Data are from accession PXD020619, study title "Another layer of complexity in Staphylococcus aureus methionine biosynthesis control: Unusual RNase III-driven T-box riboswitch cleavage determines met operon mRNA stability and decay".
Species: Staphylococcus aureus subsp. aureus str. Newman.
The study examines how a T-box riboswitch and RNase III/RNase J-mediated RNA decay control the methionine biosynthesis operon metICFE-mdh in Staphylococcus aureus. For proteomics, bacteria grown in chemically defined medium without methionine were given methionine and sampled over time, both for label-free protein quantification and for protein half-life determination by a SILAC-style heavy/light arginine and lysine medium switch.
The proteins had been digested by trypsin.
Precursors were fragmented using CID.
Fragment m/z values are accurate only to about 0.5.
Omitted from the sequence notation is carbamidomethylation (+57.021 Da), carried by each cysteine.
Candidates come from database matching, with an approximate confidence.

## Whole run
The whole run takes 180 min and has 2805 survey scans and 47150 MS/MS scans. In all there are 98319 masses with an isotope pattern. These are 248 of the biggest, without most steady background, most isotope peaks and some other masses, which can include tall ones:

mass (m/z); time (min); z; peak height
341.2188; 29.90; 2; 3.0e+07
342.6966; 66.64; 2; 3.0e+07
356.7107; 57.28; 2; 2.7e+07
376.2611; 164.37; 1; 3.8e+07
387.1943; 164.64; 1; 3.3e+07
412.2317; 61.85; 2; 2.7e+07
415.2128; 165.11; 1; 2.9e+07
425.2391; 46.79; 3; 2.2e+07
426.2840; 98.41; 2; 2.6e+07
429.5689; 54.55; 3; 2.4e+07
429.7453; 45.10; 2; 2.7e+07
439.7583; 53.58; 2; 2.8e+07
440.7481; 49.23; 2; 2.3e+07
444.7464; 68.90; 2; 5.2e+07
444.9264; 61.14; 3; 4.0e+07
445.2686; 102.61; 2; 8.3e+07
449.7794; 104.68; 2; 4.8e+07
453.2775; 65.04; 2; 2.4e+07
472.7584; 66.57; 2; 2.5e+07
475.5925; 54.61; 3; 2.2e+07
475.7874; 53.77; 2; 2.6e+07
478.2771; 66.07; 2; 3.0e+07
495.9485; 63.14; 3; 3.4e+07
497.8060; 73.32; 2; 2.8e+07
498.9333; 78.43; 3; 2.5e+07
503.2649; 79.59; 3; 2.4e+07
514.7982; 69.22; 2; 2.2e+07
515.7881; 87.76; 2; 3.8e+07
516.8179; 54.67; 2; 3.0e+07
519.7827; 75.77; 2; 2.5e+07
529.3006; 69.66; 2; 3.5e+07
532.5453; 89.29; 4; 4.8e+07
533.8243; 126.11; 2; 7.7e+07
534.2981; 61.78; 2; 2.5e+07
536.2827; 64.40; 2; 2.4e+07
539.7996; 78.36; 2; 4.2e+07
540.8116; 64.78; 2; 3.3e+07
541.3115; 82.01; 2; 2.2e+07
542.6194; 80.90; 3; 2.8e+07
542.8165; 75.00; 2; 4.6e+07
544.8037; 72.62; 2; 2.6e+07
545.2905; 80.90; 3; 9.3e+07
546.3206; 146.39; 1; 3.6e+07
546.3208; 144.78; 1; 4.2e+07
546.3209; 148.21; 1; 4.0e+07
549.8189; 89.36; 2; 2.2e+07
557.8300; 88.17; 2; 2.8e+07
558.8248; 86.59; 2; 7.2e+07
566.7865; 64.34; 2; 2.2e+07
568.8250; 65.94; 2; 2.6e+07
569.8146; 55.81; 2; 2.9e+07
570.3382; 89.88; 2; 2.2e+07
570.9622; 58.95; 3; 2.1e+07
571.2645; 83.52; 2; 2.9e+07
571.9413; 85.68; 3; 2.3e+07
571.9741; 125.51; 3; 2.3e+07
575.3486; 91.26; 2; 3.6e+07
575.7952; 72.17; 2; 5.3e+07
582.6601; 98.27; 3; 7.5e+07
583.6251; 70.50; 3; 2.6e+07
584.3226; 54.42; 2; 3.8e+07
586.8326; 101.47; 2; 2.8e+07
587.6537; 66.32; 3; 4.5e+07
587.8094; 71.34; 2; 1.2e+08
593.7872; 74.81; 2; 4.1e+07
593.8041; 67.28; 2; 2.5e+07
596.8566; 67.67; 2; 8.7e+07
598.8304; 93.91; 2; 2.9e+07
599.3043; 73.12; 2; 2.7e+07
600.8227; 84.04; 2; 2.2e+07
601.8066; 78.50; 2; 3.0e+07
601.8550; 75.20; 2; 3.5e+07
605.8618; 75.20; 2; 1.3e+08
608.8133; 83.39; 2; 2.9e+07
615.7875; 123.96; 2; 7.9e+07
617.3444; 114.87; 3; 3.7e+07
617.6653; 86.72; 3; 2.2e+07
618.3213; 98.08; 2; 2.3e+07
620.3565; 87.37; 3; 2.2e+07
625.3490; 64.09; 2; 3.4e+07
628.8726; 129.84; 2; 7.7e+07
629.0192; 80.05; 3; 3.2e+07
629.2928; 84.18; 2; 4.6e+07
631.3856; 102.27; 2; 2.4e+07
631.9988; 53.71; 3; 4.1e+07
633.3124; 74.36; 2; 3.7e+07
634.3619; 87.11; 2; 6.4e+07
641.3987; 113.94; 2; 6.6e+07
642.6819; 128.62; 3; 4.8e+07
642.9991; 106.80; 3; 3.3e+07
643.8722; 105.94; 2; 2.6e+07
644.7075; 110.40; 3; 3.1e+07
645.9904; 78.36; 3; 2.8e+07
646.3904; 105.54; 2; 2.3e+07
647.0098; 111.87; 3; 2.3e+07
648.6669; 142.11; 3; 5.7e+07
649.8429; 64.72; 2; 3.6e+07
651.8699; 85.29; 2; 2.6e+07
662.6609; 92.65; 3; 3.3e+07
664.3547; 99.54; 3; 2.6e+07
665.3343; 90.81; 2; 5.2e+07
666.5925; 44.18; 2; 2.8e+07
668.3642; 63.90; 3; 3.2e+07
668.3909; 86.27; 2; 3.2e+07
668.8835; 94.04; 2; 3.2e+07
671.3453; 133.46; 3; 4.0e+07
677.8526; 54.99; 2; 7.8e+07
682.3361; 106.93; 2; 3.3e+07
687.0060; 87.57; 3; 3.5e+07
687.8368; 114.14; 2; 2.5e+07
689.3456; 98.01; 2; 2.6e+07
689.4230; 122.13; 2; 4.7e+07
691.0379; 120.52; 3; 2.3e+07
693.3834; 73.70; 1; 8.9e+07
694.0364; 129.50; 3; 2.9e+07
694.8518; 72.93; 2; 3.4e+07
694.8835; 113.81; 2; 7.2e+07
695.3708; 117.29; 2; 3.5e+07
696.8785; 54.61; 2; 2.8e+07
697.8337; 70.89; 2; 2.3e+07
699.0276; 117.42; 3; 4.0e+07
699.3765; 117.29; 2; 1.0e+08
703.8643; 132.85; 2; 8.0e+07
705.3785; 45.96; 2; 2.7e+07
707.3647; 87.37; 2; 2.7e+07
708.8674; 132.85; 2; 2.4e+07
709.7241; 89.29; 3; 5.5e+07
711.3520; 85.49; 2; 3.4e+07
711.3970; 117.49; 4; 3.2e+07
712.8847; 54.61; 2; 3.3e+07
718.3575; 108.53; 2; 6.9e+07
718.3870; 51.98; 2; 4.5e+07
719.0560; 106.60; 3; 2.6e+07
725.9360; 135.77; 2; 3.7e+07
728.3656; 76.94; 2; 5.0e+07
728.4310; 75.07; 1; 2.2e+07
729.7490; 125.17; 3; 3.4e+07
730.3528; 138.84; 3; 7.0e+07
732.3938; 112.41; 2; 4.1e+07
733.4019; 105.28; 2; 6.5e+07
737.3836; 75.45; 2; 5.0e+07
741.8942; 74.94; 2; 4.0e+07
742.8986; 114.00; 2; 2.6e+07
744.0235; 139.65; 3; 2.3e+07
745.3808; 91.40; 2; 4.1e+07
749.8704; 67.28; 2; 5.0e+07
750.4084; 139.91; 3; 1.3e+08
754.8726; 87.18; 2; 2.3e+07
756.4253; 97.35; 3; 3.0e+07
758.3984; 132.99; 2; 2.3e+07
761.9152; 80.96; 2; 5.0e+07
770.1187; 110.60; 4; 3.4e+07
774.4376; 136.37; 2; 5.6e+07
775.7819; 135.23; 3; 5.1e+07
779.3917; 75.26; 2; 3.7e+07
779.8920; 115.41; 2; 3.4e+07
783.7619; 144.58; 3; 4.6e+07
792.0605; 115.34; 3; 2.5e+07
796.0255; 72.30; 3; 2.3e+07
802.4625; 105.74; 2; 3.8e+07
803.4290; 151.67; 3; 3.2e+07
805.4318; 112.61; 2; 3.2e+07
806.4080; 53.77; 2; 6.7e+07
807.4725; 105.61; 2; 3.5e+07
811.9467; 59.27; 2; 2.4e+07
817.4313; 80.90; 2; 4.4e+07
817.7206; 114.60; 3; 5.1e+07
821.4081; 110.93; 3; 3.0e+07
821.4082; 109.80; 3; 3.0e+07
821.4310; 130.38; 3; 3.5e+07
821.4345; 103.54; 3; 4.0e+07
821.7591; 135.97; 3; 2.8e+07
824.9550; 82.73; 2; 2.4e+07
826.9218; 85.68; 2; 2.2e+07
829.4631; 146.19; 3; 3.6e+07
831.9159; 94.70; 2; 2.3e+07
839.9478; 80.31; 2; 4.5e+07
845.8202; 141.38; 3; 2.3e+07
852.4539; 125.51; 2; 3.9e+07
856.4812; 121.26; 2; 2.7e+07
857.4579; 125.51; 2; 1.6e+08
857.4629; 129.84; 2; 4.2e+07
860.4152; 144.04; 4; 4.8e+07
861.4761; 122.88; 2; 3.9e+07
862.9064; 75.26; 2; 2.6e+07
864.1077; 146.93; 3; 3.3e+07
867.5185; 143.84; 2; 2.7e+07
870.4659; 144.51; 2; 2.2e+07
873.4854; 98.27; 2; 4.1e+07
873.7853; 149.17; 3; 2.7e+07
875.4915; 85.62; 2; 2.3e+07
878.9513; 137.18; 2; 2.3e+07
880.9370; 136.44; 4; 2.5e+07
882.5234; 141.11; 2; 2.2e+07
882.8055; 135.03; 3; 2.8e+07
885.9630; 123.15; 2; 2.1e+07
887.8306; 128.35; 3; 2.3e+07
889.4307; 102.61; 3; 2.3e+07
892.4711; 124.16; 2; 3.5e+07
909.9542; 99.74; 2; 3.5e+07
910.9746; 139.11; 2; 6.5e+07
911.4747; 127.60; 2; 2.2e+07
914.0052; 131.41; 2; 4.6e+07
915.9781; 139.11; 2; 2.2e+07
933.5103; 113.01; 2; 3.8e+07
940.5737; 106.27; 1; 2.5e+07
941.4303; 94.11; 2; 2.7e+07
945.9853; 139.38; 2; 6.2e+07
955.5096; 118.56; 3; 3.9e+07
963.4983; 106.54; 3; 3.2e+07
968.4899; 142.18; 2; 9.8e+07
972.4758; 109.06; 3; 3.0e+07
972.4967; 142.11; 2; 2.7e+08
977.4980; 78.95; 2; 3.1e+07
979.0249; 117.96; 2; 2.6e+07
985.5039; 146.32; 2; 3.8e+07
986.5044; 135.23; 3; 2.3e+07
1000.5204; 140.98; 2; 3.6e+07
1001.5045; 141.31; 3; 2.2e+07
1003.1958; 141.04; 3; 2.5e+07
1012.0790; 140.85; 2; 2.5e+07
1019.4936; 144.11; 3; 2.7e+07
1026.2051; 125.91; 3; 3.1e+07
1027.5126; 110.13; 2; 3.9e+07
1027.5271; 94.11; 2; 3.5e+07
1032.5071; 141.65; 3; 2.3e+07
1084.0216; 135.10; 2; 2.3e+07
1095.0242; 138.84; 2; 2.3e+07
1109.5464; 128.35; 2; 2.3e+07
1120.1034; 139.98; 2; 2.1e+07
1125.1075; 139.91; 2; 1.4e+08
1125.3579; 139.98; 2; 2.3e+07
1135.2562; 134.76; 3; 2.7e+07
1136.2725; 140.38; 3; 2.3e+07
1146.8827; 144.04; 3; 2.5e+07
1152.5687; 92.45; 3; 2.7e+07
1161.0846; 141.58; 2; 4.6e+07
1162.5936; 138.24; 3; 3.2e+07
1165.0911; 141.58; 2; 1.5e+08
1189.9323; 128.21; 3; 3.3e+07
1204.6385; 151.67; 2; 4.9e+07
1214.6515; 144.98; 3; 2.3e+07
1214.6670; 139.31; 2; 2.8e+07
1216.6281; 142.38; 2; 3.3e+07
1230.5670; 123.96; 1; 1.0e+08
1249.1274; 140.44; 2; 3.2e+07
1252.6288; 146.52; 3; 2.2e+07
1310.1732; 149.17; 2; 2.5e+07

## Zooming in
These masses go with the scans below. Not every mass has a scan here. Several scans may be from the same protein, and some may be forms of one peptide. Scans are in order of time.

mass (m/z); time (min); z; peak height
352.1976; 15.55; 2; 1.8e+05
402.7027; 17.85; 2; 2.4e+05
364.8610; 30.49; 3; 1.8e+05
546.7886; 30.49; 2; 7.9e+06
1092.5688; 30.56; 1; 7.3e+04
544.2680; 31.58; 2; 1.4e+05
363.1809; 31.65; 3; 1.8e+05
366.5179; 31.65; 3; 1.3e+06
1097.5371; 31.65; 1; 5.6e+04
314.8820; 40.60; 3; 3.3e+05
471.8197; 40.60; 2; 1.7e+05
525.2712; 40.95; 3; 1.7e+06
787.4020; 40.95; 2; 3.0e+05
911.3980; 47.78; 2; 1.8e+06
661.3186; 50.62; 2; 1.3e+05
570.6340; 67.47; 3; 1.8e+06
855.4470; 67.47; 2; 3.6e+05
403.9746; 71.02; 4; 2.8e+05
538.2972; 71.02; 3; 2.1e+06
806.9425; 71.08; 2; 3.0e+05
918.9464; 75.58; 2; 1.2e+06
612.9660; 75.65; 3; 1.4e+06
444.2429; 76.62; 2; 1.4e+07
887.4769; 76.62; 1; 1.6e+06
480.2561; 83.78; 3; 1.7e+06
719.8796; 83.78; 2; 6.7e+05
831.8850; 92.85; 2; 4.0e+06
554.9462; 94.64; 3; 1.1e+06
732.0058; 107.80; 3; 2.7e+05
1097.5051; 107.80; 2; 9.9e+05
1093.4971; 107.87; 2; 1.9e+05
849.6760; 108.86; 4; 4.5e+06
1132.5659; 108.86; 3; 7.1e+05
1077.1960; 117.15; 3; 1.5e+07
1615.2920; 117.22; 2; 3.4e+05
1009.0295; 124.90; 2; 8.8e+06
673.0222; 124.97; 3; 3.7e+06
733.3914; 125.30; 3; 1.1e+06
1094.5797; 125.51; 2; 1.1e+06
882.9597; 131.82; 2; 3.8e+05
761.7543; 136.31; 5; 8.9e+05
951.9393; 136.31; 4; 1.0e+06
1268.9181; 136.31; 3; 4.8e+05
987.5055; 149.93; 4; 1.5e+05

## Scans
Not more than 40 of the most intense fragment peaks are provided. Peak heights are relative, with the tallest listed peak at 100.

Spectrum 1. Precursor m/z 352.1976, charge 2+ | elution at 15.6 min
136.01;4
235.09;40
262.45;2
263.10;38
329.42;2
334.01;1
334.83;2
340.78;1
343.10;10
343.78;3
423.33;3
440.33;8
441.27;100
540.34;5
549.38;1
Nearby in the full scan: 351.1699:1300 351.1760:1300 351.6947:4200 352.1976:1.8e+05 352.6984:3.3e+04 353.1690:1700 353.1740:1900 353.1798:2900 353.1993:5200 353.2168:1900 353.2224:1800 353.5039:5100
Best hit: YVGTAGK[+8.0142]
Chance of being right: 0.98
Other possibilities: -
Protein: Transketolase (tkt, P66962)
Assignments: {"441.27": "y5", "235.09": "a2", "263.10": "b2", "343.10": "precursor-H2O^2", "540.34": "y6", "423.33": "y5-H2O", "549.38": "b6"}

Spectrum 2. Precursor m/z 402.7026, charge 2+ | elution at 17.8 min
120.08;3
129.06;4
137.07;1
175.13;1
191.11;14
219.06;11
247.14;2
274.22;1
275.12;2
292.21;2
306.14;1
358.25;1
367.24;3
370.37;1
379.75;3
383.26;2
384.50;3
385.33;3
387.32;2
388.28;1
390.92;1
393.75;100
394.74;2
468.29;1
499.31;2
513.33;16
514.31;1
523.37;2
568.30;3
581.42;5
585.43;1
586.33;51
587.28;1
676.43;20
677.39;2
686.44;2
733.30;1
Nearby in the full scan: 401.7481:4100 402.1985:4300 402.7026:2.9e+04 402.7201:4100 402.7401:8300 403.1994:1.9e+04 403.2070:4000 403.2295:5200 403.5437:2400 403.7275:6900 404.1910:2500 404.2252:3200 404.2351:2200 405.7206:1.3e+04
Best hit: AFSENTK[+8.0142]
Chance of being right: 0.98
Other possibilities: -
Protein: Transketolase (tkt, P66962)
Assignments: {"393.75": "precursor-H2O^2", "586.33": "y5", "191.11": "a2", "219.06": "b2", "120.08": "F immonium", "367.24": "y6^2", "568.30": "y5-H2O", "587.28": "y5 13C"}

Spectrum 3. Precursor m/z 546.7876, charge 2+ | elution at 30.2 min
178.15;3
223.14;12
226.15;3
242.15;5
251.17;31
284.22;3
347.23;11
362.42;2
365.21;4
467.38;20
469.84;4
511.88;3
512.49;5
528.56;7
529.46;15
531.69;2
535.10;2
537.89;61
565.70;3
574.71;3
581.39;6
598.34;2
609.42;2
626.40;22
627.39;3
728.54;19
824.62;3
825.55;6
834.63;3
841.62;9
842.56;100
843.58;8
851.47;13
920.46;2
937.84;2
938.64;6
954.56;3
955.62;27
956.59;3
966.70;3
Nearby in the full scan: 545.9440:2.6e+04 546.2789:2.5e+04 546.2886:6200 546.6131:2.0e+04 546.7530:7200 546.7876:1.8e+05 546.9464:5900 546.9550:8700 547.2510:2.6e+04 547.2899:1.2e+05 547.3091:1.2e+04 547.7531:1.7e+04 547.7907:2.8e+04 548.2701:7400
Best hit: HLNFNPQSK[+8.0142]
Chance of being right: 0.99
Other possibilities: -
Protein: Transketolase (tkt, P66962)
Assignments: {"842.56": "y7", "537.89": "precursor-H2O^2", "251.17": "b2", "955.62": "y8", "626.40": "b5", "467.38": "y4", "728.54": "y6", "851.47": "b7", "223.14": "a2", "347.23": "b3-H2O", "843.58": "y7 13C", "581.39": "y5", "825.55": "y7-NH3", "242.15": "y2", "512.49": "b4", "365.21": "b3", "956.59": "y8 13C", "824.62": "y7-H2O", "627.39": "b5 13C", "834.63": "b7-NH3", "920.46": "b8-H2O", "609.42": "b5-NH3"}

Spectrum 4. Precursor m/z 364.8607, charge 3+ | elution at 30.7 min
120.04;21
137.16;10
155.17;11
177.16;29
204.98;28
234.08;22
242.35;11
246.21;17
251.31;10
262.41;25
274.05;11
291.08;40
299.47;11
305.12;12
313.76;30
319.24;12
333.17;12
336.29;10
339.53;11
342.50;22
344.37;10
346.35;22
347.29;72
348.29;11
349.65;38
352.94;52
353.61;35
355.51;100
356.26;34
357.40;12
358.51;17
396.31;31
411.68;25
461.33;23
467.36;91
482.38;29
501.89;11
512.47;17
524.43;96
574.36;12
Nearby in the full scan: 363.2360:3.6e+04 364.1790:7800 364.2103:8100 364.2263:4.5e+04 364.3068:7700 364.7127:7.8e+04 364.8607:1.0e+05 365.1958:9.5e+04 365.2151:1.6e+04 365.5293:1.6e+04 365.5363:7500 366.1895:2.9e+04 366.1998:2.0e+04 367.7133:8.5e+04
Same neutral mass as scan 3, in a different charge state and at about the same time. Shared peaks include that scan's b2, y2 and y4.
Best hit: HLNFNPQSK[+8.0142]
Chance of being right: 0.95
Other possibilities: -
Protein: Transketolase (tkt, P66962)
Assignments: {"467.36": "y4", "291.08": "y5^2", "313.76": "b5^2", "120.04": "F immonium", "242.35": "y2", "155.17": "y1", "251.31": "b2", "137.16": "y1-H2O"}

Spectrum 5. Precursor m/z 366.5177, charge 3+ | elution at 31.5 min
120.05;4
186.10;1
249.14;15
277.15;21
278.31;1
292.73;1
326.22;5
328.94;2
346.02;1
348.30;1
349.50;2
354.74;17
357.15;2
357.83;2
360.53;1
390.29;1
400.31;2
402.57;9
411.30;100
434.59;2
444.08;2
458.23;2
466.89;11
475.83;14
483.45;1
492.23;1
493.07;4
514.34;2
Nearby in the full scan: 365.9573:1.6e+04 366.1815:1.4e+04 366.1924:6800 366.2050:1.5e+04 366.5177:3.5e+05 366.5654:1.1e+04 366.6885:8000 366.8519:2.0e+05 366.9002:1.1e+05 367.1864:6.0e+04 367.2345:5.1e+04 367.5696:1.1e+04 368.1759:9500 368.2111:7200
Best hit: FELGHNGASR[+10.0083]
Chance of being right: 0.99
Other possibilities: -
Protein: Transketolase (tkt, P66962)
Assignments: {"411.30": "y8^2", "277.15": "b2", "354.74": "y7^2", "475.83": "y9^2", "466.89": "y9-H2O^2", "402.57": "y8-H2O^2"}

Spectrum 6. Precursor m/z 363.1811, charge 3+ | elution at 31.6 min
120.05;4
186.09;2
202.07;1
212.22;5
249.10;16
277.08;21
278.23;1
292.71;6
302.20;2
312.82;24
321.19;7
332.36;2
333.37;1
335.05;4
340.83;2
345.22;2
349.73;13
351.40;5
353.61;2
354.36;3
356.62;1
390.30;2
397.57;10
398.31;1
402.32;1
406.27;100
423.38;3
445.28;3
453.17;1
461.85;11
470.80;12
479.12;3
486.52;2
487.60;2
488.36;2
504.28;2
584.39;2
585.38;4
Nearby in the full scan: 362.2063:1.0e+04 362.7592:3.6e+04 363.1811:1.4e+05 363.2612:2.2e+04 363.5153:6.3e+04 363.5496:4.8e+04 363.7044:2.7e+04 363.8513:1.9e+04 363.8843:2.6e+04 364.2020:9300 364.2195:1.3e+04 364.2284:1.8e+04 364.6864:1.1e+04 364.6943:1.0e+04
Relative to scan 5, the neutral mass is about 10.01 Da lighter. Shared peaks include that scan's b2. Moved by the same mass, divided by the ion's charge: that scan's y8^2 to 406.27, y9^2 to 470.80.
Best hit: FELGHNGASR
Chance of being right: 0.99
Other possibilities: -
Protein: Transketolase (tkt, P66962)
Assignments: {"406.27": "y8^2", "277.08": "b2", "249.10": "a2", "349.73": "y7^2 or b6^2", "470.80": "y9^2", "461.85": "y9-H2O^2", "397.57": "y8-H2O^2 or y8-NH3^2", "321.19": "y6^2", "292.71": "b5^2", "504.28": "y5"}

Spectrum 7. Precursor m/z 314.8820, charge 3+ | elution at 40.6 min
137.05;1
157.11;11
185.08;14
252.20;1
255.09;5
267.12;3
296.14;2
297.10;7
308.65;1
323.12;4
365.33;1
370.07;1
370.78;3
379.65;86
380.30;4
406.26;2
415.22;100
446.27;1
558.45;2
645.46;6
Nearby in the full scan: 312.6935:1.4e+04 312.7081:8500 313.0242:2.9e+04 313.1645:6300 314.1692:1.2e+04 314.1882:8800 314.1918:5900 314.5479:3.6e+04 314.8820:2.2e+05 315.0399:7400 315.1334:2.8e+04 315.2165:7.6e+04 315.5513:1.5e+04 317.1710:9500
Best hit: LAISGK[+8.0142]LPK[+8.0142]
Chance of being right: 0.99
Other possibilities: -
Protein: Transketolase (tkt, P66962)
Assignments: {"415.22": "y8^2", "379.65": "y7^2", "185.08": "b2", "157.11": "a2", "645.46": "y6", "323.12": "y6^2", "370.78": "y7-H2O^2", "558.45": "y5", "365.33": "y3", "252.20": "y2"}

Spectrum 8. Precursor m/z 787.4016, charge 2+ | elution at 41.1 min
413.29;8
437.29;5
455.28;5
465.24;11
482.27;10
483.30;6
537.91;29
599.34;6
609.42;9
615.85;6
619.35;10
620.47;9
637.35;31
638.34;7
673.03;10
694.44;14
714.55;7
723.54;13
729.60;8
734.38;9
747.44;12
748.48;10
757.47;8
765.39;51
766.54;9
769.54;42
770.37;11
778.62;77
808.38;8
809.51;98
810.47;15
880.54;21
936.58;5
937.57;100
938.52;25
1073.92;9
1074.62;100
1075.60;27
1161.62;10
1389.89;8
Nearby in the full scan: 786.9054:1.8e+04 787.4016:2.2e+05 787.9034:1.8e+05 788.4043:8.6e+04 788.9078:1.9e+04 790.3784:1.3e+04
Best hit: AGTNGVHGAPLGEVER[+10.0083]
Chance of being right: 0.99
Other possibilities: -
Protein: Transketolase (tkt, P66962)
Assignments: {"937.57": "y9", "1074.62": "y10", "809.51": "y7", "778.62": "precursor-H2O^2", "765.39": "b9", "637.35": "b7", "537.91": "y10^2", "1075.60": "y10 13C", "938.52": "y9 13C", "880.54": "y8", "810.47": "y7 13C", "694.44": "b8 or y6-H2O", "723.54": "y14^2", "747.44": "b9-H2O", "1161.62": "b13", "673.03": "y13^2", "619.35": "b7-H2O", "482.27": "b6-H2O", "766.54": "b9 13C", "609.42": "a7", "413.29": "y3", "638.34": "b7 13C", "714.55": "y14-H2O^2", "615.85": "y12^2", "599.34": "y5"}

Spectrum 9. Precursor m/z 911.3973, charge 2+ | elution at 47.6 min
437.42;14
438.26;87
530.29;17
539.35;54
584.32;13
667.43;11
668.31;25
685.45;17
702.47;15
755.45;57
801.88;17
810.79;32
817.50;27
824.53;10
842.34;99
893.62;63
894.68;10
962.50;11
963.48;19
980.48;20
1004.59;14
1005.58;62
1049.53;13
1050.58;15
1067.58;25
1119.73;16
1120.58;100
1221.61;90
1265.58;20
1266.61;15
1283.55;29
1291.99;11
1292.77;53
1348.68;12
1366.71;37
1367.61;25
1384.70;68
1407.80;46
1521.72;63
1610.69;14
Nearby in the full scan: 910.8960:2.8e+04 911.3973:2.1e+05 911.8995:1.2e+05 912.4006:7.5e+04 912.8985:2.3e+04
Best hit: SNVNDATDYSSETPEGK[+8.0142]
Chance of being right: 0.99
Other possibilities: -
Protein: Transketolase (tkt, P66962)
Assignments: {"1120.58": "y10", "842.34": "y8", "1221.61": "y11", "438.26": "y4", "1384.70": "b13", "1521.72": "y14", "1005.58": "y9", "755.45": "y7", "539.35": "y5", "1292.77": "y12", "1407.80": "y13", "1366.71": "b13-H2O", "810.79": "y15^2", "1283.55": "b12", "817.50": "b8", "1067.58": "b10", "668.31": "y6", "980.48": "b9", "1265.58": "b12-H2O", "963.48": "b9-NH3", "801.88": "y15-H2O^2", "530.29": "b5", "685.45": "b7-NH3", "702.47": "b7", "1266.61": "b12-H2O 13C", "1610.69": "b15", "1049.53": "b10-H2O", "584.32": "b6-NH3", "962.50": "b9-H2O", "824.53": "y8-H2O"}

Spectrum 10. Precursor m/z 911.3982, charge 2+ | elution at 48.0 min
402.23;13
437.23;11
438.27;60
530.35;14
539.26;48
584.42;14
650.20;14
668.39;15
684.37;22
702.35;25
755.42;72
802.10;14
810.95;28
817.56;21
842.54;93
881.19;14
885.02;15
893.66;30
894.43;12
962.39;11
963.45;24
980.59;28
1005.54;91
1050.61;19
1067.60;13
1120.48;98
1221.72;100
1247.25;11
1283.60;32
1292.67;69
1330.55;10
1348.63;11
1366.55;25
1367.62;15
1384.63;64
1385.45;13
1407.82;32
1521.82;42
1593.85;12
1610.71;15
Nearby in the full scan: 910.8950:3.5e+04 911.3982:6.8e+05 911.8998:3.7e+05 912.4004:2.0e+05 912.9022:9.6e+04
Same precursor as scan 9 and at about the same time. The peaks in common include that scan's y8, y9, y10, y11, y12, y13, y14 and y15^2.
Best hit: SNVNDATDYSSETPEGK[+8.0142]
Chance of being right: 0.99
Other possibilities: -
Protein: Transketolase (tkt, P66962)
Assignments: {"1221.72": "y11", "1120.48": "y10", "842.54": "y8", "1005.54": "y9", "755.42": "y7", "1292.67": "y12", "1384.63": "b13", "438.27": "y4", "539.26": "y5", "1521.82": "y14", "1407.82": "y13", "1283.60": "b12", "980.59": "b9", "810.95": "y15^2", "1366.55": "b13-H2O", "702.35": "b7", "963.45": "b9-NH3", "684.37": "b7-H2O", "817.56": "b8", "1050.61": "b10-NH3", "1610.71": "b15", "668.39": "y6", "584.42": "b6-NH3", "530.35": "b5", "802.10": "y15-H2O^2", "1067.60": "b10", "1385.45": "b13 13C", "1593.85": "b15-NH3", "962.39": "b9-H2O"}

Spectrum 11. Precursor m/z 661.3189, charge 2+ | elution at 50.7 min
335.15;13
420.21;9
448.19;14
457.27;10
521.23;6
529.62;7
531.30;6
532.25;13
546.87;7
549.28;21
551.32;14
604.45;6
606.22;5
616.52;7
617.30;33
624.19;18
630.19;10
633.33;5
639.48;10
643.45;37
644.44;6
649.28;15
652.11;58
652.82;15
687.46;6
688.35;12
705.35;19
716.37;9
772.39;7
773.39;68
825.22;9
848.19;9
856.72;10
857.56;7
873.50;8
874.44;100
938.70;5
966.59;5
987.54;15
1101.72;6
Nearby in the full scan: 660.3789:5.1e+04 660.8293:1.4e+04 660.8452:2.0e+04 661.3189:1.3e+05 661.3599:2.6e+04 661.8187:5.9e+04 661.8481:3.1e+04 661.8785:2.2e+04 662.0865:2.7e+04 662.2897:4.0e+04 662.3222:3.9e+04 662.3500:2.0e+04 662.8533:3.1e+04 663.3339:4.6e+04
Best hit: GYNITGVCTSNK[+8.0142]
Chance of being right: 0.99
Other possibilities: -
Protein: Ribose-5-phosphate isomerase A (rpiA, P66694)
Assignments: {"874.44": "y8", "773.39": "y7", "652.11": "precursor-H2O^2", "617.30": "y5", "549.28": "b5", "705.35": "b7", "987.54": "y9", "448.19": "b4", "551.32": "y10^2", "335.15": "b3", "532.25": "b5-NH3", "688.35": "b7-NH3", "457.27": "y4", "420.21": "a4", "716.37": "y6", "521.23": "a5", "687.46": "b7-H2O", "531.30": "b5-H2O", "606.22": "b6", "966.59": "b9"}

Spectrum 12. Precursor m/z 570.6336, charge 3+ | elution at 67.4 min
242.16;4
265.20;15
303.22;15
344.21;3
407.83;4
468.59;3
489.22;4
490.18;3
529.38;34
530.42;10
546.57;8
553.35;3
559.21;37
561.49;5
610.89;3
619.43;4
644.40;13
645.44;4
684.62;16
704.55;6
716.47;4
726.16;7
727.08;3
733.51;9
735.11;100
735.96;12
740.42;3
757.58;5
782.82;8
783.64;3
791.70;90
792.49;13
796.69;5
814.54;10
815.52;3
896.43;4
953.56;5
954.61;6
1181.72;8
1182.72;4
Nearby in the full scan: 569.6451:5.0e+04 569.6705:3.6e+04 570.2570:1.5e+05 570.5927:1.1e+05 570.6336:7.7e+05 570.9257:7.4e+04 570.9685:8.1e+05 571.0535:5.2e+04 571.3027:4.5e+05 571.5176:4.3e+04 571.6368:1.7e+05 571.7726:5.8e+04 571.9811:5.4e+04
Best hit: KLTFENYGLDPEKR
Chance of being right: 0.99
Other possibilities: -
Protein: Transketolase (tkt, P66962)
Assignments: {"735.11": "y12^2", "791.70": "y13^2", "529.38": "y4", "684.62": "y11^2", "265.20": "y4^2", "303.22": "y2", "644.40": "y5", "814.54": "y7", "530.42": "y4 13C", "733.51": "b6", "546.57": "y9^2", "782.82": "y13-H2O^2 or y13-NH3^2", "1181.72": "b10", "704.55": "b12^2", "757.58": "y6", "953.56": "b8", "1182.72": "b10 13C", "645.44": "y5 13C", "716.47": "b6-NH3", "619.43": "b5", "489.22": "y8^2", "242.16": "b2", "896.43": "b7", "610.89": "y10^2", "815.52": "y7 13C", "740.42": "y6-NH3"}

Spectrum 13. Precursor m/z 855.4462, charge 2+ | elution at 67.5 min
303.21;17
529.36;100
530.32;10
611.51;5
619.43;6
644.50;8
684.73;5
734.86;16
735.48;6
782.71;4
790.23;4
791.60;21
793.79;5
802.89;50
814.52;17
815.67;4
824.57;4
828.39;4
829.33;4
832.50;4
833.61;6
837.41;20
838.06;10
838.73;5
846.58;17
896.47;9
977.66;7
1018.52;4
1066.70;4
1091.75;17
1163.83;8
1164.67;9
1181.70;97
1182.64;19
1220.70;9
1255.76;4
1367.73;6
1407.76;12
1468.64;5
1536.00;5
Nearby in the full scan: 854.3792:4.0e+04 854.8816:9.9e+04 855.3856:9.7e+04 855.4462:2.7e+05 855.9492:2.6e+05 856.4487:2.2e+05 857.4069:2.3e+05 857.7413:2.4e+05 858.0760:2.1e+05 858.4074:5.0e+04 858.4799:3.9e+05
The same neutral mass as scan 12, at another charge and at about the same time. Shared peaks include that scan's b7, b10, y2, y4, y5, y7, y12^2 and y13^2.
Best hit: KLTFENYGLDPEKR
Chance of being right: 0.99
Other possibilities: -
Protein: Transketolase (tkt, P66962)
Assignments: {"529.36": "y4", "1181.70": "b10", "791.60": "y13^2", "1182.64": "b10 13C", "1091.75": "y9", "303.21": "y2", "846.58": "precursor-H2O^2", "814.52": "y7", "734.86": "y12^2", "1407.76": "b12", "530.32": "y4 13C", "896.47": "b7", "1220.70": "y10", "1164.67": "b10-NH3", "644.50": "y5", "977.66": "y8", "1367.73": "y11", "619.43": "b5", "1468.64": "y12", "1536.00": "b13", "815.67": "y7 13C", "1066.70": "b9"}

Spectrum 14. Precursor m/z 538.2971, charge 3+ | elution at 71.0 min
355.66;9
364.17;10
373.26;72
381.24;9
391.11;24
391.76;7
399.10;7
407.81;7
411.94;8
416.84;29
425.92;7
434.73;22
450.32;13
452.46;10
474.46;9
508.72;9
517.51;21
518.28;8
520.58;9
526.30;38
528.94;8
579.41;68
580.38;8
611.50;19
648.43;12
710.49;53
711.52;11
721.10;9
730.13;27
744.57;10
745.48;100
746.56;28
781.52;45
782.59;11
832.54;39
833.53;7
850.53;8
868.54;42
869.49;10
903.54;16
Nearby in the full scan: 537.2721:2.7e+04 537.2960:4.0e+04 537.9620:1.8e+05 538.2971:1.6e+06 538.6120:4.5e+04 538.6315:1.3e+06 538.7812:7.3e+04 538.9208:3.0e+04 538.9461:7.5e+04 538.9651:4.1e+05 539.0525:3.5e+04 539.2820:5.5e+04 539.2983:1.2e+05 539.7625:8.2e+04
Best hit: R[+10.0083]VAIEMASPLGWHK[+8.0142]
Chance of being right: 0.99
Other possibilities: -
Protein: Transketolase (tkt, P66962)
Assignments: {"745.48": "y6", "373.26": "y6^2", "579.41": "b5", "710.49": "b6", "781.52": "b7", "868.54": "b8", "832.54": "y7", "416.84": "y7^2", "746.56": "y6 13C", "730.13": "b13^2", "434.73": "b8^2", "903.54": "y8", "450.32": "b4", "648.43": "y5", "711.52": "b6 13C", "782.59": "b7 13C", "869.49": "b8 13C", "452.46": "y8^2", "355.66": "b6^2", "474.46": "b9-H2O^2", "721.10": "b13-H2O^2", "850.53": "b8-H2O", "580.38": "b5 13C", "833.53": "y7 13C", "425.92": "b8-H2O^2", "407.81": "y7-H2O^2"}

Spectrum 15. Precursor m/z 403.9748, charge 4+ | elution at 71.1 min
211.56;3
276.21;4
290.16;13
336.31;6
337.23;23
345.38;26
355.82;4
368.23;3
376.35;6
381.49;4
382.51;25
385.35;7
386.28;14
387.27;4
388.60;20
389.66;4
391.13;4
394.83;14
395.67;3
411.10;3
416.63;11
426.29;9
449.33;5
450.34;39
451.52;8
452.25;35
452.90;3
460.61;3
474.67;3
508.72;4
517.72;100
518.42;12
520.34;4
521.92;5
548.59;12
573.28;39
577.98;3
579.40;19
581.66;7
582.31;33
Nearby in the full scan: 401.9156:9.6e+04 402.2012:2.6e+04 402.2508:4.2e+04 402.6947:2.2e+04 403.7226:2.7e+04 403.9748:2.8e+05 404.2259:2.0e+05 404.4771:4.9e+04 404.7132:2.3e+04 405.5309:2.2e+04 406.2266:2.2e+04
Same neutral mass as scan 14, in a different charge state and at about the same time. Shared peaks include scan 14's b4, b5, y7^2 and y8^2.
Best hit: R[+10.0083]VAIEMASPLGWHK[+8.0142]
Chance of being right: 0.80
Other possibilities: another sequence or form, probability 0.20
Protein: Transketolase (tkt, P66962), if the peptide is right
Assignments: {"517.72": "y9^2", "450.34": "b4", "452.25": "y8^2", "582.31": "y10^2", "337.23": "b3", "579.40": "b5", "290.16": "b5^2", "416.63": "y7^2", "451.52": "b4 13C"}

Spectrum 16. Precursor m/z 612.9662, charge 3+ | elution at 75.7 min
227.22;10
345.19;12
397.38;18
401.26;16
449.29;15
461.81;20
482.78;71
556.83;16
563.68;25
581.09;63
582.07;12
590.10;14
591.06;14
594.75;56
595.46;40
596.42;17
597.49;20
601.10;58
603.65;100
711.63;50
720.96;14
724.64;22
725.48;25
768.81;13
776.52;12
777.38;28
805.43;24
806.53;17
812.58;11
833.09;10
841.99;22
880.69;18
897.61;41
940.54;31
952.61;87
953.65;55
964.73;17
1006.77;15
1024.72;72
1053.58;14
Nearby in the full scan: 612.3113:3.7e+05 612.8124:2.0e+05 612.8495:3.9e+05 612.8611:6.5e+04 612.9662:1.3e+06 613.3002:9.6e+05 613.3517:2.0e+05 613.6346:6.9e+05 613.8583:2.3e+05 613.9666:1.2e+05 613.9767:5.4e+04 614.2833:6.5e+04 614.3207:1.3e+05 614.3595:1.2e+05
Best hit: R[+10.0083]ANEDESQWNSLLEK[+8.0142]
Chance of being right: 0.99
Other possibilities: -
Protein: Transketolase (tkt, P66962)
Assignments: {"711.63": "y6", "897.61": "y7", "940.54": "b8", "777.38": "b13^2", "725.48": "b6", "563.68": "b9^2", "841.99": "b14^2", "597.49": "y5", "461.81": "b8-H2O^2", "397.38": "y3", "556.83": "y9^2", "449.29": "y7^2", "720.96": "b12^2", "812.58": "b7", "833.09": "b14-H2O^2"}

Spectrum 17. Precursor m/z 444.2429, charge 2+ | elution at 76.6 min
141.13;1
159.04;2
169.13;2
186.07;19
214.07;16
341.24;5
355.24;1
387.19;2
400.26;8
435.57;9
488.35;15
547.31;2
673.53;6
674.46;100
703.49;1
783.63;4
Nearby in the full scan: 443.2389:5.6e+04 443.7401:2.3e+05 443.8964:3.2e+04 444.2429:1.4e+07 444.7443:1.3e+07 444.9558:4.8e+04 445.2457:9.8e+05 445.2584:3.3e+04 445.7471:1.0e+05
Best hit: NVWFGVR[+10.0083]
Chance of being right: 0.99
Other possibilities: -
Protein: Transketolase (tkt, P66962)
Assignments: {"674.46": "y5", "186.07": "a2", "214.07": "b2", "488.35": "y4", "435.57": "precursor-H2O^2", "400.26": "b3", "341.24": "y3", "547.31": "b4", "703.49": "b6"}

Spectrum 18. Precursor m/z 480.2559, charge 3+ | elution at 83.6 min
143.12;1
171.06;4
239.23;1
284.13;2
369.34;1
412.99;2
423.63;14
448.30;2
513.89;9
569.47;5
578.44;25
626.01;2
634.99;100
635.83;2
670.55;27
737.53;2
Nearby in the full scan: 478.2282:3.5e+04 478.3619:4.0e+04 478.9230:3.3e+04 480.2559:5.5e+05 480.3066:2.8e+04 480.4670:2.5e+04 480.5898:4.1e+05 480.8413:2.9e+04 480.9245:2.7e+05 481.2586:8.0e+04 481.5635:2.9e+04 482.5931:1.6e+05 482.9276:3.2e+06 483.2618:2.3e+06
Best hit: VAIEMASPLGWHK
Chance of being right: 0.99
Other possibilities: -
Protein: Transketolase (tkt, P66962)
Assignments: {"634.99": "y11^2", "670.55": "y12^2", "578.44": "b11^2 or y10^2", "423.63": "y11^3", "513.89": "y9^2", "171.06": "b2", "412.99": "y7^2"}

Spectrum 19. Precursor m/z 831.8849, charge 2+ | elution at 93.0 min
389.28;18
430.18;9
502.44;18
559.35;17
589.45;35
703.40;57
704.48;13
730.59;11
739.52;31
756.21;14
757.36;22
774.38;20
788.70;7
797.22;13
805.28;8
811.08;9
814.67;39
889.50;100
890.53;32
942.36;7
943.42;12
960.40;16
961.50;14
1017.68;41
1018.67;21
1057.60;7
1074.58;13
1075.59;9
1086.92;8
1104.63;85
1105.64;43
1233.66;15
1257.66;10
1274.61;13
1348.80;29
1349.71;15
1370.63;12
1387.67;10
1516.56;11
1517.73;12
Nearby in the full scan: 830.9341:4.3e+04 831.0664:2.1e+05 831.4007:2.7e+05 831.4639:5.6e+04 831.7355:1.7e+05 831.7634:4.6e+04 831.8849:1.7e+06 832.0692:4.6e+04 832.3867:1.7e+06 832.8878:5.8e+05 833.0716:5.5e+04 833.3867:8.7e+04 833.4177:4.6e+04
Best hit: ANEDESQWNSLLEK
Chance of being right: 0.99
Other possibilities: -
Protein: Transketolase (tkt, P66962)
Assignments: {"889.50": "y7", "1104.63": "y9", "703.40": "y6", "1105.64": "y9 13C", "1017.68": "y8", "589.45": "y5", "890.53": "y7 13C", "739.52": "y12^2", "1348.80": "y11", "757.36": "b7-NH3", "1018.67": "y8 13C", "774.38": "b7", "389.28": "y3", "502.44": "y4", "559.35": "b5", "960.40": "b8", "1233.66": "y10", "1349.71": "y11 13C", "1074.58": "b9", "1274.61": "b11", "704.48": "y6 13C", "1370.63": "b12-NH3", "943.42": "b8-NH3", "730.59": "y12-H2O^2", "1257.66": "b11-NH3", "1387.67": "b12", "1075.59": "b9 13C", "430.18": "b4", "1057.60": "b9-NH3", "942.36": "b8-H2O"}

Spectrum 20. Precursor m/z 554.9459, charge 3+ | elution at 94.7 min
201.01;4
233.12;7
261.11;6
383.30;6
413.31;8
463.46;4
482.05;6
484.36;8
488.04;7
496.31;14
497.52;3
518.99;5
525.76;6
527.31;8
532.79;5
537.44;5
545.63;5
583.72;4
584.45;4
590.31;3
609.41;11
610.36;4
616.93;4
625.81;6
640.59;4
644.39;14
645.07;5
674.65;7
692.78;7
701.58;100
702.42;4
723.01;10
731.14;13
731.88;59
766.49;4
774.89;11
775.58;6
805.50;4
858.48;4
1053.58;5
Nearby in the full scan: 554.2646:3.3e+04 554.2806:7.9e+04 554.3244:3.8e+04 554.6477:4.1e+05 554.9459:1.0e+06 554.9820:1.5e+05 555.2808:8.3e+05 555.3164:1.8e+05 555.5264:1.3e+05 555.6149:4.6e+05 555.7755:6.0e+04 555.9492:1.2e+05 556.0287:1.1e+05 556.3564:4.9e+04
Best hit: TVPSFFGGSADLAGSNK[+8.0142]
Chance of being right: 0.60
Other possibilities: another sequence or form, probability 0.40
Protein: Transketolase (tkt, P66962), if the peptide is right
Assignments: {"731.88": "y15^2", "723.01": "y15-H2O^2", "413.31": "y4", "625.81": "b13^2", "201.01": "b2", "616.93": "b13-H2O^2", "590.31": "b12^2"}

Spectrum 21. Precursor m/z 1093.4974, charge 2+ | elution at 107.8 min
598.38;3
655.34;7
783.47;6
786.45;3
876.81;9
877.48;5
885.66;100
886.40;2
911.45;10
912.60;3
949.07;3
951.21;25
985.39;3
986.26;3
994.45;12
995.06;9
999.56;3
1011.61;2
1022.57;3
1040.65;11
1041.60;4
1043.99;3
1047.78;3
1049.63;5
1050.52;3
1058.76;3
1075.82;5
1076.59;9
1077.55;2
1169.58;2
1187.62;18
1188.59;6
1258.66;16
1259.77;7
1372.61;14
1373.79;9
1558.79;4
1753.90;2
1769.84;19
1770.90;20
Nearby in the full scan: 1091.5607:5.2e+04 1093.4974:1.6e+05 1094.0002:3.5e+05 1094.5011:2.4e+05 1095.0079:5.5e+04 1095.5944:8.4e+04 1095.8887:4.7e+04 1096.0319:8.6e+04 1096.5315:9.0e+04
Best hit: VVSMPNWNAFEQQSEEYK
Chance of being right: 0.99
Other possibilities: -
Protein: Transketolase (tkt, P66962)
Assignments: {"885.66": "y14^2", "951.21": "y15^2", "1770.90": "y14 13C", "1769.84": "y14", "1187.62": "y9", "1258.66": "y10", "1372.61": "y11", "994.45": "y16^2", "1040.65": "y8", "911.45": "b8-NH3 or y7", "1373.79": "y11 13C", "1259.77": "y10 13C", "655.34": "y5", "1188.59": "y9 13C", "783.47": "y6", "1558.79": "y12", "1041.60": "y8 13C", "1022.57": "y8-H2O", "999.56": "b9", "786.45": "a7", "1043.99": "y17^2", "1169.58": "y9-H2O"}

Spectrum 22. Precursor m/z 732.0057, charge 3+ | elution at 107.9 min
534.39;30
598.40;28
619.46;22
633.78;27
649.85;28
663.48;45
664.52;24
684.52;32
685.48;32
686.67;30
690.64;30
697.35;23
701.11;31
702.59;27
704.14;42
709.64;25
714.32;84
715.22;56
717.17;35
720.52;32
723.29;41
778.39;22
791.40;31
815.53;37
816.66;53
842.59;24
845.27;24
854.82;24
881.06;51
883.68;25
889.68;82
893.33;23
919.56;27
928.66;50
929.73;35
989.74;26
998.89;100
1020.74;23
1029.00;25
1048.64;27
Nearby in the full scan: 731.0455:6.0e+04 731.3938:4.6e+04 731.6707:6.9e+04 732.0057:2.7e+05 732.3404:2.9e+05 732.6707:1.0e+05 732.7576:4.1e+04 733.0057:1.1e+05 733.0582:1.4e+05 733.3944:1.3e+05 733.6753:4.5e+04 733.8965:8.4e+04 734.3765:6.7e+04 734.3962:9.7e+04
Compared with scan 21, the neutral mass is about 8.02 Da heavier. Moved by the same mass, divided by the ion's charge: that scan's y5 to 663.48, y6 to 791.40, y8 to 1048.64, y14^2 to 889.68, y16^2 to 998.89.
Best hit: VVSMPNWNAFEQQSEEYK[+8.0142]
Chance of being right: 0.99
Other possibilities: -
Protein: Transketolase (tkt, P66962)
Assignments: {"998.89": "y16^2", "889.68": "y14^2", "928.66": "b8", "663.48": "y5", "929.73": "b8 13C", "791.40": "y6", "598.40": "y9^2", "702.59": "b12^2", "633.78": "y10^2", "919.56": "y7", "1048.64": "y8", "989.74": "y16-H2O^2", "664.52": "y5 13C", "1020.74": "b17^2"}

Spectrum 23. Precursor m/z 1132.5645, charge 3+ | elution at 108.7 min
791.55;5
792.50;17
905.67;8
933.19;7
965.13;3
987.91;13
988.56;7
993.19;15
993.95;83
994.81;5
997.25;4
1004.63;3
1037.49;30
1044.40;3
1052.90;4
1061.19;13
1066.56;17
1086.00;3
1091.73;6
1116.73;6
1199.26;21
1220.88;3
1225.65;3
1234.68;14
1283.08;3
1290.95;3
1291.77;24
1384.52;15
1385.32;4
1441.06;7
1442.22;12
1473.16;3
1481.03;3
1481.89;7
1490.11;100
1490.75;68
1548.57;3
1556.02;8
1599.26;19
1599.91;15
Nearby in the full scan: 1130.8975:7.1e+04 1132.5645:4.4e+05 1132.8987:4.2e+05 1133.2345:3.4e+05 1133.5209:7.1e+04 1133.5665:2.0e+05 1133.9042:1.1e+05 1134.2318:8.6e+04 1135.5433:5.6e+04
Relative to scan 22, this peptide measures about 1201.68 Da heavier. Moved by the same mass, divided by the ion's charge: that scan's y9^2 to 1199.26 (y20^2 here), y10^2 to 1234.68 (y21^2 here), y14^2 to 1490.11 (y25^2 here), y16^2 to 1599.26 (y27^2 here).
Best hit: VVSMPNWNAFEQQSEEYK[+8.0142]ESVIPSSVTK[+8.0142]R[+10.0083]
Chance of being right: 0.99
Other possibilities: -
Protein: Transketolase (tkt, P66962)
Assignments: {"1490.11": "y25^2", "993.95": "y25^3", "1037.49": "y26^3", "1291.77": "y22^2", "1199.26": "y20^2", "1599.26": "y27^2", "792.50": "y7", "1066.56": "y27^3", "1384.52": "y23^2", "1234.68": "y21^2", "1061.19": "y18^2", "905.67": "y8", "1556.02": "y26^2", "933.19": "y16^2", "1116.73": "y19-H2O^2", "1091.73": "y10", "997.25": "y17^2", "1225.65": "y21-H2O^2", "1004.63": "y9", "1220.88": "y11"}

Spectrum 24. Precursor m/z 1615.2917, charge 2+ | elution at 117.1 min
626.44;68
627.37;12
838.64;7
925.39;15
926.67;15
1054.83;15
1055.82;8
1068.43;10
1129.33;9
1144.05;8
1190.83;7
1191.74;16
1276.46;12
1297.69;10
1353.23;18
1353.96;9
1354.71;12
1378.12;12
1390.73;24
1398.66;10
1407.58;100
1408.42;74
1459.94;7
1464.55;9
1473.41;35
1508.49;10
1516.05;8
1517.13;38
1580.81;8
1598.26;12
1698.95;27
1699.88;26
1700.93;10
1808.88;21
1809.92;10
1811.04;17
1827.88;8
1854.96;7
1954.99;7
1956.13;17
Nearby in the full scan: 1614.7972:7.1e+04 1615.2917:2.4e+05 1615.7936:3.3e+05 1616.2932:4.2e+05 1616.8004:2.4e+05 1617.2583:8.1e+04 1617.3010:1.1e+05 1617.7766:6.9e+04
Compared with scan 22, the neutral mass is about 1035.57 Da heavier. Shifted by that mass, divided by the ion's charge: that scan's y5 to 1698.95 (y15 here), y7 to 1954.99 (y17 here), y14^2 to 1407.58 (y24^2 here).
Best hit: VVSMPNWNAFEQQSEEYK[+8.0142]ESVIPSSVTK[+8.0142]
Chance of being right: 0.90
Other possibilities: -
Protein: Transketolase (tkt, P66962)
Assignments: {"1407.58": "y24^2", "626.44": "y6", "1698.95": "y15", "1699.88": "y15 13C", "1808.88": "y16-H2O", "925.39": "y9", "1054.83": "y10", "627.37": "y6 13C", "1809.92": "y16-H2O 13C", "1353.96": "y12", "1055.82": "y10 13C", "1516.05": "y26^2", "1954.99": "y17", "838.64": "y8", "1190.83": "y11"}

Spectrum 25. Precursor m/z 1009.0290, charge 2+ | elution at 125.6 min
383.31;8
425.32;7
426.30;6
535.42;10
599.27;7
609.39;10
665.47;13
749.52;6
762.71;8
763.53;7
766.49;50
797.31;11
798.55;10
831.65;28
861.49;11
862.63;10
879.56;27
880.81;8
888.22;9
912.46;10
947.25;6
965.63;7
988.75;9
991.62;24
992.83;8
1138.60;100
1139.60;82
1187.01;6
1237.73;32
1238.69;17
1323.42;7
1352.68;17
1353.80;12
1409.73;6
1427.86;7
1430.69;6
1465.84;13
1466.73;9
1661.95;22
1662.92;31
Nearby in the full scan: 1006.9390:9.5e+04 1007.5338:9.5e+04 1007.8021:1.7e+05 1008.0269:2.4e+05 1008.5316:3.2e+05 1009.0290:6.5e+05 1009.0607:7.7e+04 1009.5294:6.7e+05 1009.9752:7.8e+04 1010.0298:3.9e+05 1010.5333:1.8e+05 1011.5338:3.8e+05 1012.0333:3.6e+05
Best hit: QNLPVLDVPEDVVEEGVR[+10.0083]
Chance of being right: 0.99
Other possibilities: -
Protein: Transketolase (tkt, P66962)
Assignments: {"1138.60": "y10", "1139.60": "y10 13C", "1237.73": "y11", "831.65": "y15^2", "879.56": "b8", "1661.95": "y15", "1238.69": "y11 13C", "1352.68": "y12", "665.47": "b6", "1465.84": "y13", "1353.80": "y12 13C", "797.31": "y7", "861.49": "b8-H2O", "912.46": "y8", "535.42": "b5-NH3", "1466.73": "y13 13C", "888.22": "y16^2", "599.27": "y5", "425.32": "a4"}

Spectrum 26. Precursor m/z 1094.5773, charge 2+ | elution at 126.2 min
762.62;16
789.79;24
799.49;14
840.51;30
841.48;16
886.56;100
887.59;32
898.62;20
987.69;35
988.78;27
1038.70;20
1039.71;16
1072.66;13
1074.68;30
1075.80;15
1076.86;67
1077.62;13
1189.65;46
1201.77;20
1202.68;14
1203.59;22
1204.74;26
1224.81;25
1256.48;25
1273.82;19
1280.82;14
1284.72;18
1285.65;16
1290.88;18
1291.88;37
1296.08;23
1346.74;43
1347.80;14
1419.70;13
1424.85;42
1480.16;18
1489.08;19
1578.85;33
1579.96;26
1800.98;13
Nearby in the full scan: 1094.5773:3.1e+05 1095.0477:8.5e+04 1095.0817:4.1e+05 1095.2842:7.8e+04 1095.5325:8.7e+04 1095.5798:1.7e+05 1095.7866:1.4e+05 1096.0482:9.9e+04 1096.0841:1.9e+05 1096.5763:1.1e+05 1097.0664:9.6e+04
Best hit: VAWEVALESESTPTSLVLTR
Chance of being right: 0.90
Other possibilities: -
Protein: Transketolase (tkt, P66962)
Assignments: {"886.56": "y8", "987.69": "y9", "887.59": "y8 13C", "1074.68": "y10", "988.78": "y9 13C", "789.79": "y7", "1203.59": "y11", "1201.77": "b11", "898.62": "b8", "1273.82": "y12-NH3", "1290.88": "y12", "1284.72": "b12-H2O", "1285.65": "b12-H2O 13C", "1075.80": "y10 13C", "1202.68": "b11 13C", "1419.70": "y13"}

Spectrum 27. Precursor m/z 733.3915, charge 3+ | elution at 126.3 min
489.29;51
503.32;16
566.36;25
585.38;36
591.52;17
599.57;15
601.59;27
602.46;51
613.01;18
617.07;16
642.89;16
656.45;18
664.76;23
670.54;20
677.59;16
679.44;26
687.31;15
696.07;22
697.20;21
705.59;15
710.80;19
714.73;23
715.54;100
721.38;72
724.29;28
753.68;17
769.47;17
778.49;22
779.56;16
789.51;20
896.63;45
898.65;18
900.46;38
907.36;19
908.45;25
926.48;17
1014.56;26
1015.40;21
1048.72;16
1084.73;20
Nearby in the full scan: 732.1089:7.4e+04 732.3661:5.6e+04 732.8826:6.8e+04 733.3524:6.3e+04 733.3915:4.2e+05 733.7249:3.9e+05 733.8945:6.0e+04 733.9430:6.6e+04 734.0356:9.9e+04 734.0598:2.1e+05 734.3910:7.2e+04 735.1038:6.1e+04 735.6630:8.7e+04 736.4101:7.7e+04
Compared with scan 26, this peptide measures about 10.01 Da heavier. Shared peaks include scan 26's b8. Shifted by that mass: that scan's y8 to 896.63, y10 to 1084.73.
Best hit: VAWEVALESESTPTSLVLTR[+10.0083]
Chance of being right: 0.90
Other possibilities: -
Protein: Transketolase (tkt, P66962)
Assignments: {"715.54": "y13^2", "896.63": "y8", "900.46": "b17^2", "585.38": "b5", "601.59": "b11^2", "1014.56": "y18^2", "1084.73": "y10", "898.65": "b8", "656.45": "b6", "769.47": "b7"}

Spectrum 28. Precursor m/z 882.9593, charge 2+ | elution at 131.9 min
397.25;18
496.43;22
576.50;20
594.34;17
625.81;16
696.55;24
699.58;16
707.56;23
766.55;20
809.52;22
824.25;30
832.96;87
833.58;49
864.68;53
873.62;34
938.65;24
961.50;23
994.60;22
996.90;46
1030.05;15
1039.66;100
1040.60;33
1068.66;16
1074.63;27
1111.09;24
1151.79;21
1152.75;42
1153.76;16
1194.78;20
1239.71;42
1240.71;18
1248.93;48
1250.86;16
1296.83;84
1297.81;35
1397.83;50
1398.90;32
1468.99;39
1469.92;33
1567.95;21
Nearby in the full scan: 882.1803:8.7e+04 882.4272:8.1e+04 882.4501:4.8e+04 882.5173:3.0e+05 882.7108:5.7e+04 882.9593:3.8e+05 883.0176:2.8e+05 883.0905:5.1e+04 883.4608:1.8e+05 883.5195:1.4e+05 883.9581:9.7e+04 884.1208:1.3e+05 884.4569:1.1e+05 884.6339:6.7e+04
Best hit: YGFTK[+8.0142]ENILNQVMSL
Chance of being right: 0.25
Other possibilities: another sequence or form, probability 0.75
Protein: Transketolase (tkt, P66962), if the peptide is right
Assignments: {"1296.83": "y11", "1397.83": "y12", "1297.81": "y11 13C", "873.62": "precursor-H2O^2", "1398.90": "y12 13C", "1074.63": "b9", "961.50": "b8", "699.58": "y12^2 or b12-H2O^2"}

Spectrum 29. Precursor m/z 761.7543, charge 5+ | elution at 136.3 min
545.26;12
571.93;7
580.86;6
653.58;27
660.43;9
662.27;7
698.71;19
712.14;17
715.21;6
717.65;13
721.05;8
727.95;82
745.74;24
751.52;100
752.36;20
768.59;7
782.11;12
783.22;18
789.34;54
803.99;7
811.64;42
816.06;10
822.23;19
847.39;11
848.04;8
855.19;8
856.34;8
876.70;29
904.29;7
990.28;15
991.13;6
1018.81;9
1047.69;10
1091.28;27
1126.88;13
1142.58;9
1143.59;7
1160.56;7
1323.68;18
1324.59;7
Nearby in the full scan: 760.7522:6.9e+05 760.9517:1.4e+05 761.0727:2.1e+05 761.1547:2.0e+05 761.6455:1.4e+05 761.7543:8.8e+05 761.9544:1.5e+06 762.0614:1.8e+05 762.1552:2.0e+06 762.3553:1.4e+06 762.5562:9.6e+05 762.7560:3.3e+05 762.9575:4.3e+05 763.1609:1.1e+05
Best hit: EGYNVVDHYTYVLASDGDLMEGISHEAASFAGHNK[+8.0142]
Chance of being right: 0.90
Other possibilities: -
Protein: Transketolase (tkt, P66962)
Assignments: {"751.52": "y22^3", "727.95": "y21^3", "789.34": "y23^3", "876.70": "y25^3", "1091.28": "y21^2 or b30^3", "698.71": "y20^3", "822.23": "y24^3 or y8-NH3", "1323.68": "b11-H2O", "990.28": "y19^2", "1126.88": "y22^2", "717.65": "y14^2", "545.26": "b5-H2O", "782.11": "y15^2", "847.39": "y16^2 or b15-H2O^2", "1047.69": "y20^2 or b19-H2O^2", "660.43": "y19^3", "721.05": "b12^2", "856.34": "b15^2", "662.27": "b6", "1160.56": "b10-H2O"}

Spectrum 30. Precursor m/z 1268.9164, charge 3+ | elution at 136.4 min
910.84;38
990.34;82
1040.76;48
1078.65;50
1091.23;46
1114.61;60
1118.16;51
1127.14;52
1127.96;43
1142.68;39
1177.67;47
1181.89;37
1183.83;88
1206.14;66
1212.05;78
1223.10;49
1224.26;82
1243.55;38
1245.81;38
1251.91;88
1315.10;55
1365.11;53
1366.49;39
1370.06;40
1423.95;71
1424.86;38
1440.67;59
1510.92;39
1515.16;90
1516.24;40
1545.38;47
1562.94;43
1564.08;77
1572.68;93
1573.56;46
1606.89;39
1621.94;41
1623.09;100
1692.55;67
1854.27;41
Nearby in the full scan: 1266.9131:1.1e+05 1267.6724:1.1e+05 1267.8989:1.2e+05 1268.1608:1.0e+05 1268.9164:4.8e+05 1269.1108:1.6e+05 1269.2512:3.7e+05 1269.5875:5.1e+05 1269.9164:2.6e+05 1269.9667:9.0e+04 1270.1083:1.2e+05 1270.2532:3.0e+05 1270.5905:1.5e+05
Best hit: EGYNVVDHYTYVLASDGDLMEGISHEAASFAGHNK[+8.0142]
Chance of being right: 0.80
Other possibilities: another sequence or form, probability 0.20
Protein: Transketolase (tkt, P66962), if the peptide is right
Assignments: {"1572.68": "y29^2", "1515.16": "y28^2", "990.34": "y19^2", "1440.67": "b12", "1315.10": "b24^2", "1365.11": "y26^2", "1091.23": "y21^2", "1562.94": "b29^2 or y15", "1621.94": "y30^2"}

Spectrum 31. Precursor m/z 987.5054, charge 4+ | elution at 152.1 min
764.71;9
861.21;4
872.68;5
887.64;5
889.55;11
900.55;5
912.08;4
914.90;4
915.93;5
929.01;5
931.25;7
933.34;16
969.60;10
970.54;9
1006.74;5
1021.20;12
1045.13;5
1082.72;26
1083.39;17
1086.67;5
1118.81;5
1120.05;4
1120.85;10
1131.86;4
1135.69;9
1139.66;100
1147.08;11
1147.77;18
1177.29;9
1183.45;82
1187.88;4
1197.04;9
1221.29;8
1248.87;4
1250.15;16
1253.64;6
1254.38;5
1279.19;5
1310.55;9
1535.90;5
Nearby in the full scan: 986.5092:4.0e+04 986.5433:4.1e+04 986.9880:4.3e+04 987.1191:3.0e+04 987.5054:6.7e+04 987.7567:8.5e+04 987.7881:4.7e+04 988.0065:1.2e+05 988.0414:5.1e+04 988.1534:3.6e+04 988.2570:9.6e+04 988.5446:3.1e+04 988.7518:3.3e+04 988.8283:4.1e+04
Best hit: LSSIMGLNATFIFTHDSIAVGEDGPTHEPIEQLAGLR[+10.0083]
Chance of being right: 0.75
Other possibilities: another sequence or form, probability 0.25
Protein: Transketolase (tkt, P66962), if the peptide is right
Assignments: {"1139.66": "y32^3", "1082.72": "y30^3", "1021.20": "y28^3", "764.71": "y14^2", "1135.69": "y10 or b11", "1006.74": "y9", "887.64": "b9", "900.55": "y25^3", "914.90": "y17^2"}

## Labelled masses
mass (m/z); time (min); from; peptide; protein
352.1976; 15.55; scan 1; YVGTAGK[+8.0142]; tkt
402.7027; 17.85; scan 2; AFSENTK[+8.0142]; tkt
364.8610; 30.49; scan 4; HLNFNPQSK[+8.0142]; tkt
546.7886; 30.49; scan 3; HLNFNPQSK[+8.0142]; tkt
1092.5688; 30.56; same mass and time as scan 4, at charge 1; HLNFNPQSK[+8.0142]; tkt
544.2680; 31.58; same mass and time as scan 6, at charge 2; FELGHNGASR; tkt
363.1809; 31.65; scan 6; FELGHNGASR; tkt
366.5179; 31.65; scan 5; FELGHNGASR[+10.0083]; tkt
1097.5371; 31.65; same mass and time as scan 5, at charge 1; FELGHNGASR[+10.0083]; tkt
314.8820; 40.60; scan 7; LAISGK[+8.0142]LPK[+8.0142]; tkt
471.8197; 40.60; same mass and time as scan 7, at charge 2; LAISGK[+8.0142]LPK[+8.0142]; tkt
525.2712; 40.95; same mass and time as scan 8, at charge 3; AGTNGVHGAPLGEVER[+10.0083]; tkt
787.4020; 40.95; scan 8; AGTNGVHGAPLGEVER[+10.0083]; tkt
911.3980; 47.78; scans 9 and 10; SNVNDATDYSSETPEGK[+8.0142]; tkt
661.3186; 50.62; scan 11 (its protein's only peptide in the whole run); GYNITGVCTSNK[+8.0142]; rpiA (rests on one peptide)
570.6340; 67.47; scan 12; KLTFENYGLDPEKR; tkt
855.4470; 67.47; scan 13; KLTFENYGLDPEKR; tkt
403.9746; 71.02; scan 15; R[+10.0083]VAIEMASPLGWHK[+8.0142] (uncertain); tkt, if the peptide is right
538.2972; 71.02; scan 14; R[+10.0083]VAIEMASPLGWHK[+8.0142]; tkt
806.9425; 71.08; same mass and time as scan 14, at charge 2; R[+10.0083]VAIEMASPLGWHK[+8.0142]; tkt
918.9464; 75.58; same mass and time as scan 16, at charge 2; R[+10.0083]ANEDESQWNSLLEK[+8.0142]; tkt
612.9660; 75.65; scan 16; R[+10.0083]ANEDESQWNSLLEK[+8.0142]; tkt
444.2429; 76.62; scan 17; NVWFGVR[+10.0083]; tkt
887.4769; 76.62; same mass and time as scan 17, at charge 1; NVWFGVR[+10.0083]; tkt
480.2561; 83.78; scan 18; VAIEMASPLGWHK; tkt
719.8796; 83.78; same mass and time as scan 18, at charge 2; VAIEMASPLGWHK; tkt
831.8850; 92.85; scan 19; ANEDESQWNSLLEK; tkt
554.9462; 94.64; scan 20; TVPSFFGGSADLAGSNK[+8.0142] (uncertain); tkt, if the peptide is right
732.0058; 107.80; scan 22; VVSMPNWNAFEQQSEEYK[+8.0142]; tkt
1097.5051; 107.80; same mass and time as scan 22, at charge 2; VVSMPNWNAFEQQSEEYK[+8.0142]; tkt
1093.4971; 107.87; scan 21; VVSMPNWNAFEQQSEEYK; tkt
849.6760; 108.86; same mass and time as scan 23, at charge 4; VVSMPNWNAFEQQSEEYK[+8.0142]ESVIPSSVTK[+8.0142]R[+10.0083]; tkt
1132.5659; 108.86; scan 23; VVSMPNWNAFEQQSEEYK[+8.0142]ESVIPSSVTK[+8.0142]R[+10.0083]; tkt
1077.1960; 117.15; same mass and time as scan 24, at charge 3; VVSMPNWNAFEQQSEEYK[+8.0142]ESVIPSSVTK[+8.0142]; tkt
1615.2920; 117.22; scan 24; VVSMPNWNAFEQQSEEYK[+8.0142]ESVIPSSVTK[+8.0142]; tkt
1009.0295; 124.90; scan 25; QNLPVLDVPEDVVEEGVR[+10.0083]; tkt
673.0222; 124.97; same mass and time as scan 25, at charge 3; QNLPVLDVPEDVVEEGVR[+10.0083]; tkt
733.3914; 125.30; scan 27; VAWEVALESESTPTSLVLTR[+10.0083]; tkt
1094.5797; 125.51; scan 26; VAWEVALESESTPTSLVLTR; tkt
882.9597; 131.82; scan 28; YGFTK[+8.0142]ENILNQVMSL (only a guess); tkt, if the peptide is right
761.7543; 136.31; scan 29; EGYNVVDHYTYVLASDGDLMEGISHEAASFAGHNK[+8.0142]; tkt
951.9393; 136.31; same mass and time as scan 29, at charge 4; EGYNVVDHYTYVLASDGDLMEGISHEAASFAGHNK[+8.0142]; tkt
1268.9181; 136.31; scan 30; EGYNVVDHYTYVLASDGDLMEGISHEAASFAGHNK[+8.0142] (uncertain); tkt, if the peptide is right
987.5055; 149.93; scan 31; LSSIMGLNATFIFTHDSIAVGEDGPTHEPIEQLAGLR[+10.0083] (uncertain); tkt, if the peptide is right

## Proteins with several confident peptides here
- Scans 1, 2, 3, 4, 5, 6, 7, 8, 9, 10, 12, 13, 14, 16, 17, 18, 19, 21, 22, 23, 24, 25, 26, 27 and 29: 19 peptides of Transketolase (tkt, P66962). These scans cover residues 46-54, 141-175, 197-203, 255-284, 302-316, 330-338, 347-356, 386-409, 500-537 and 580-628 of its 662 residues. Scans 15, 20, 28, 30 and 31 may belong here too.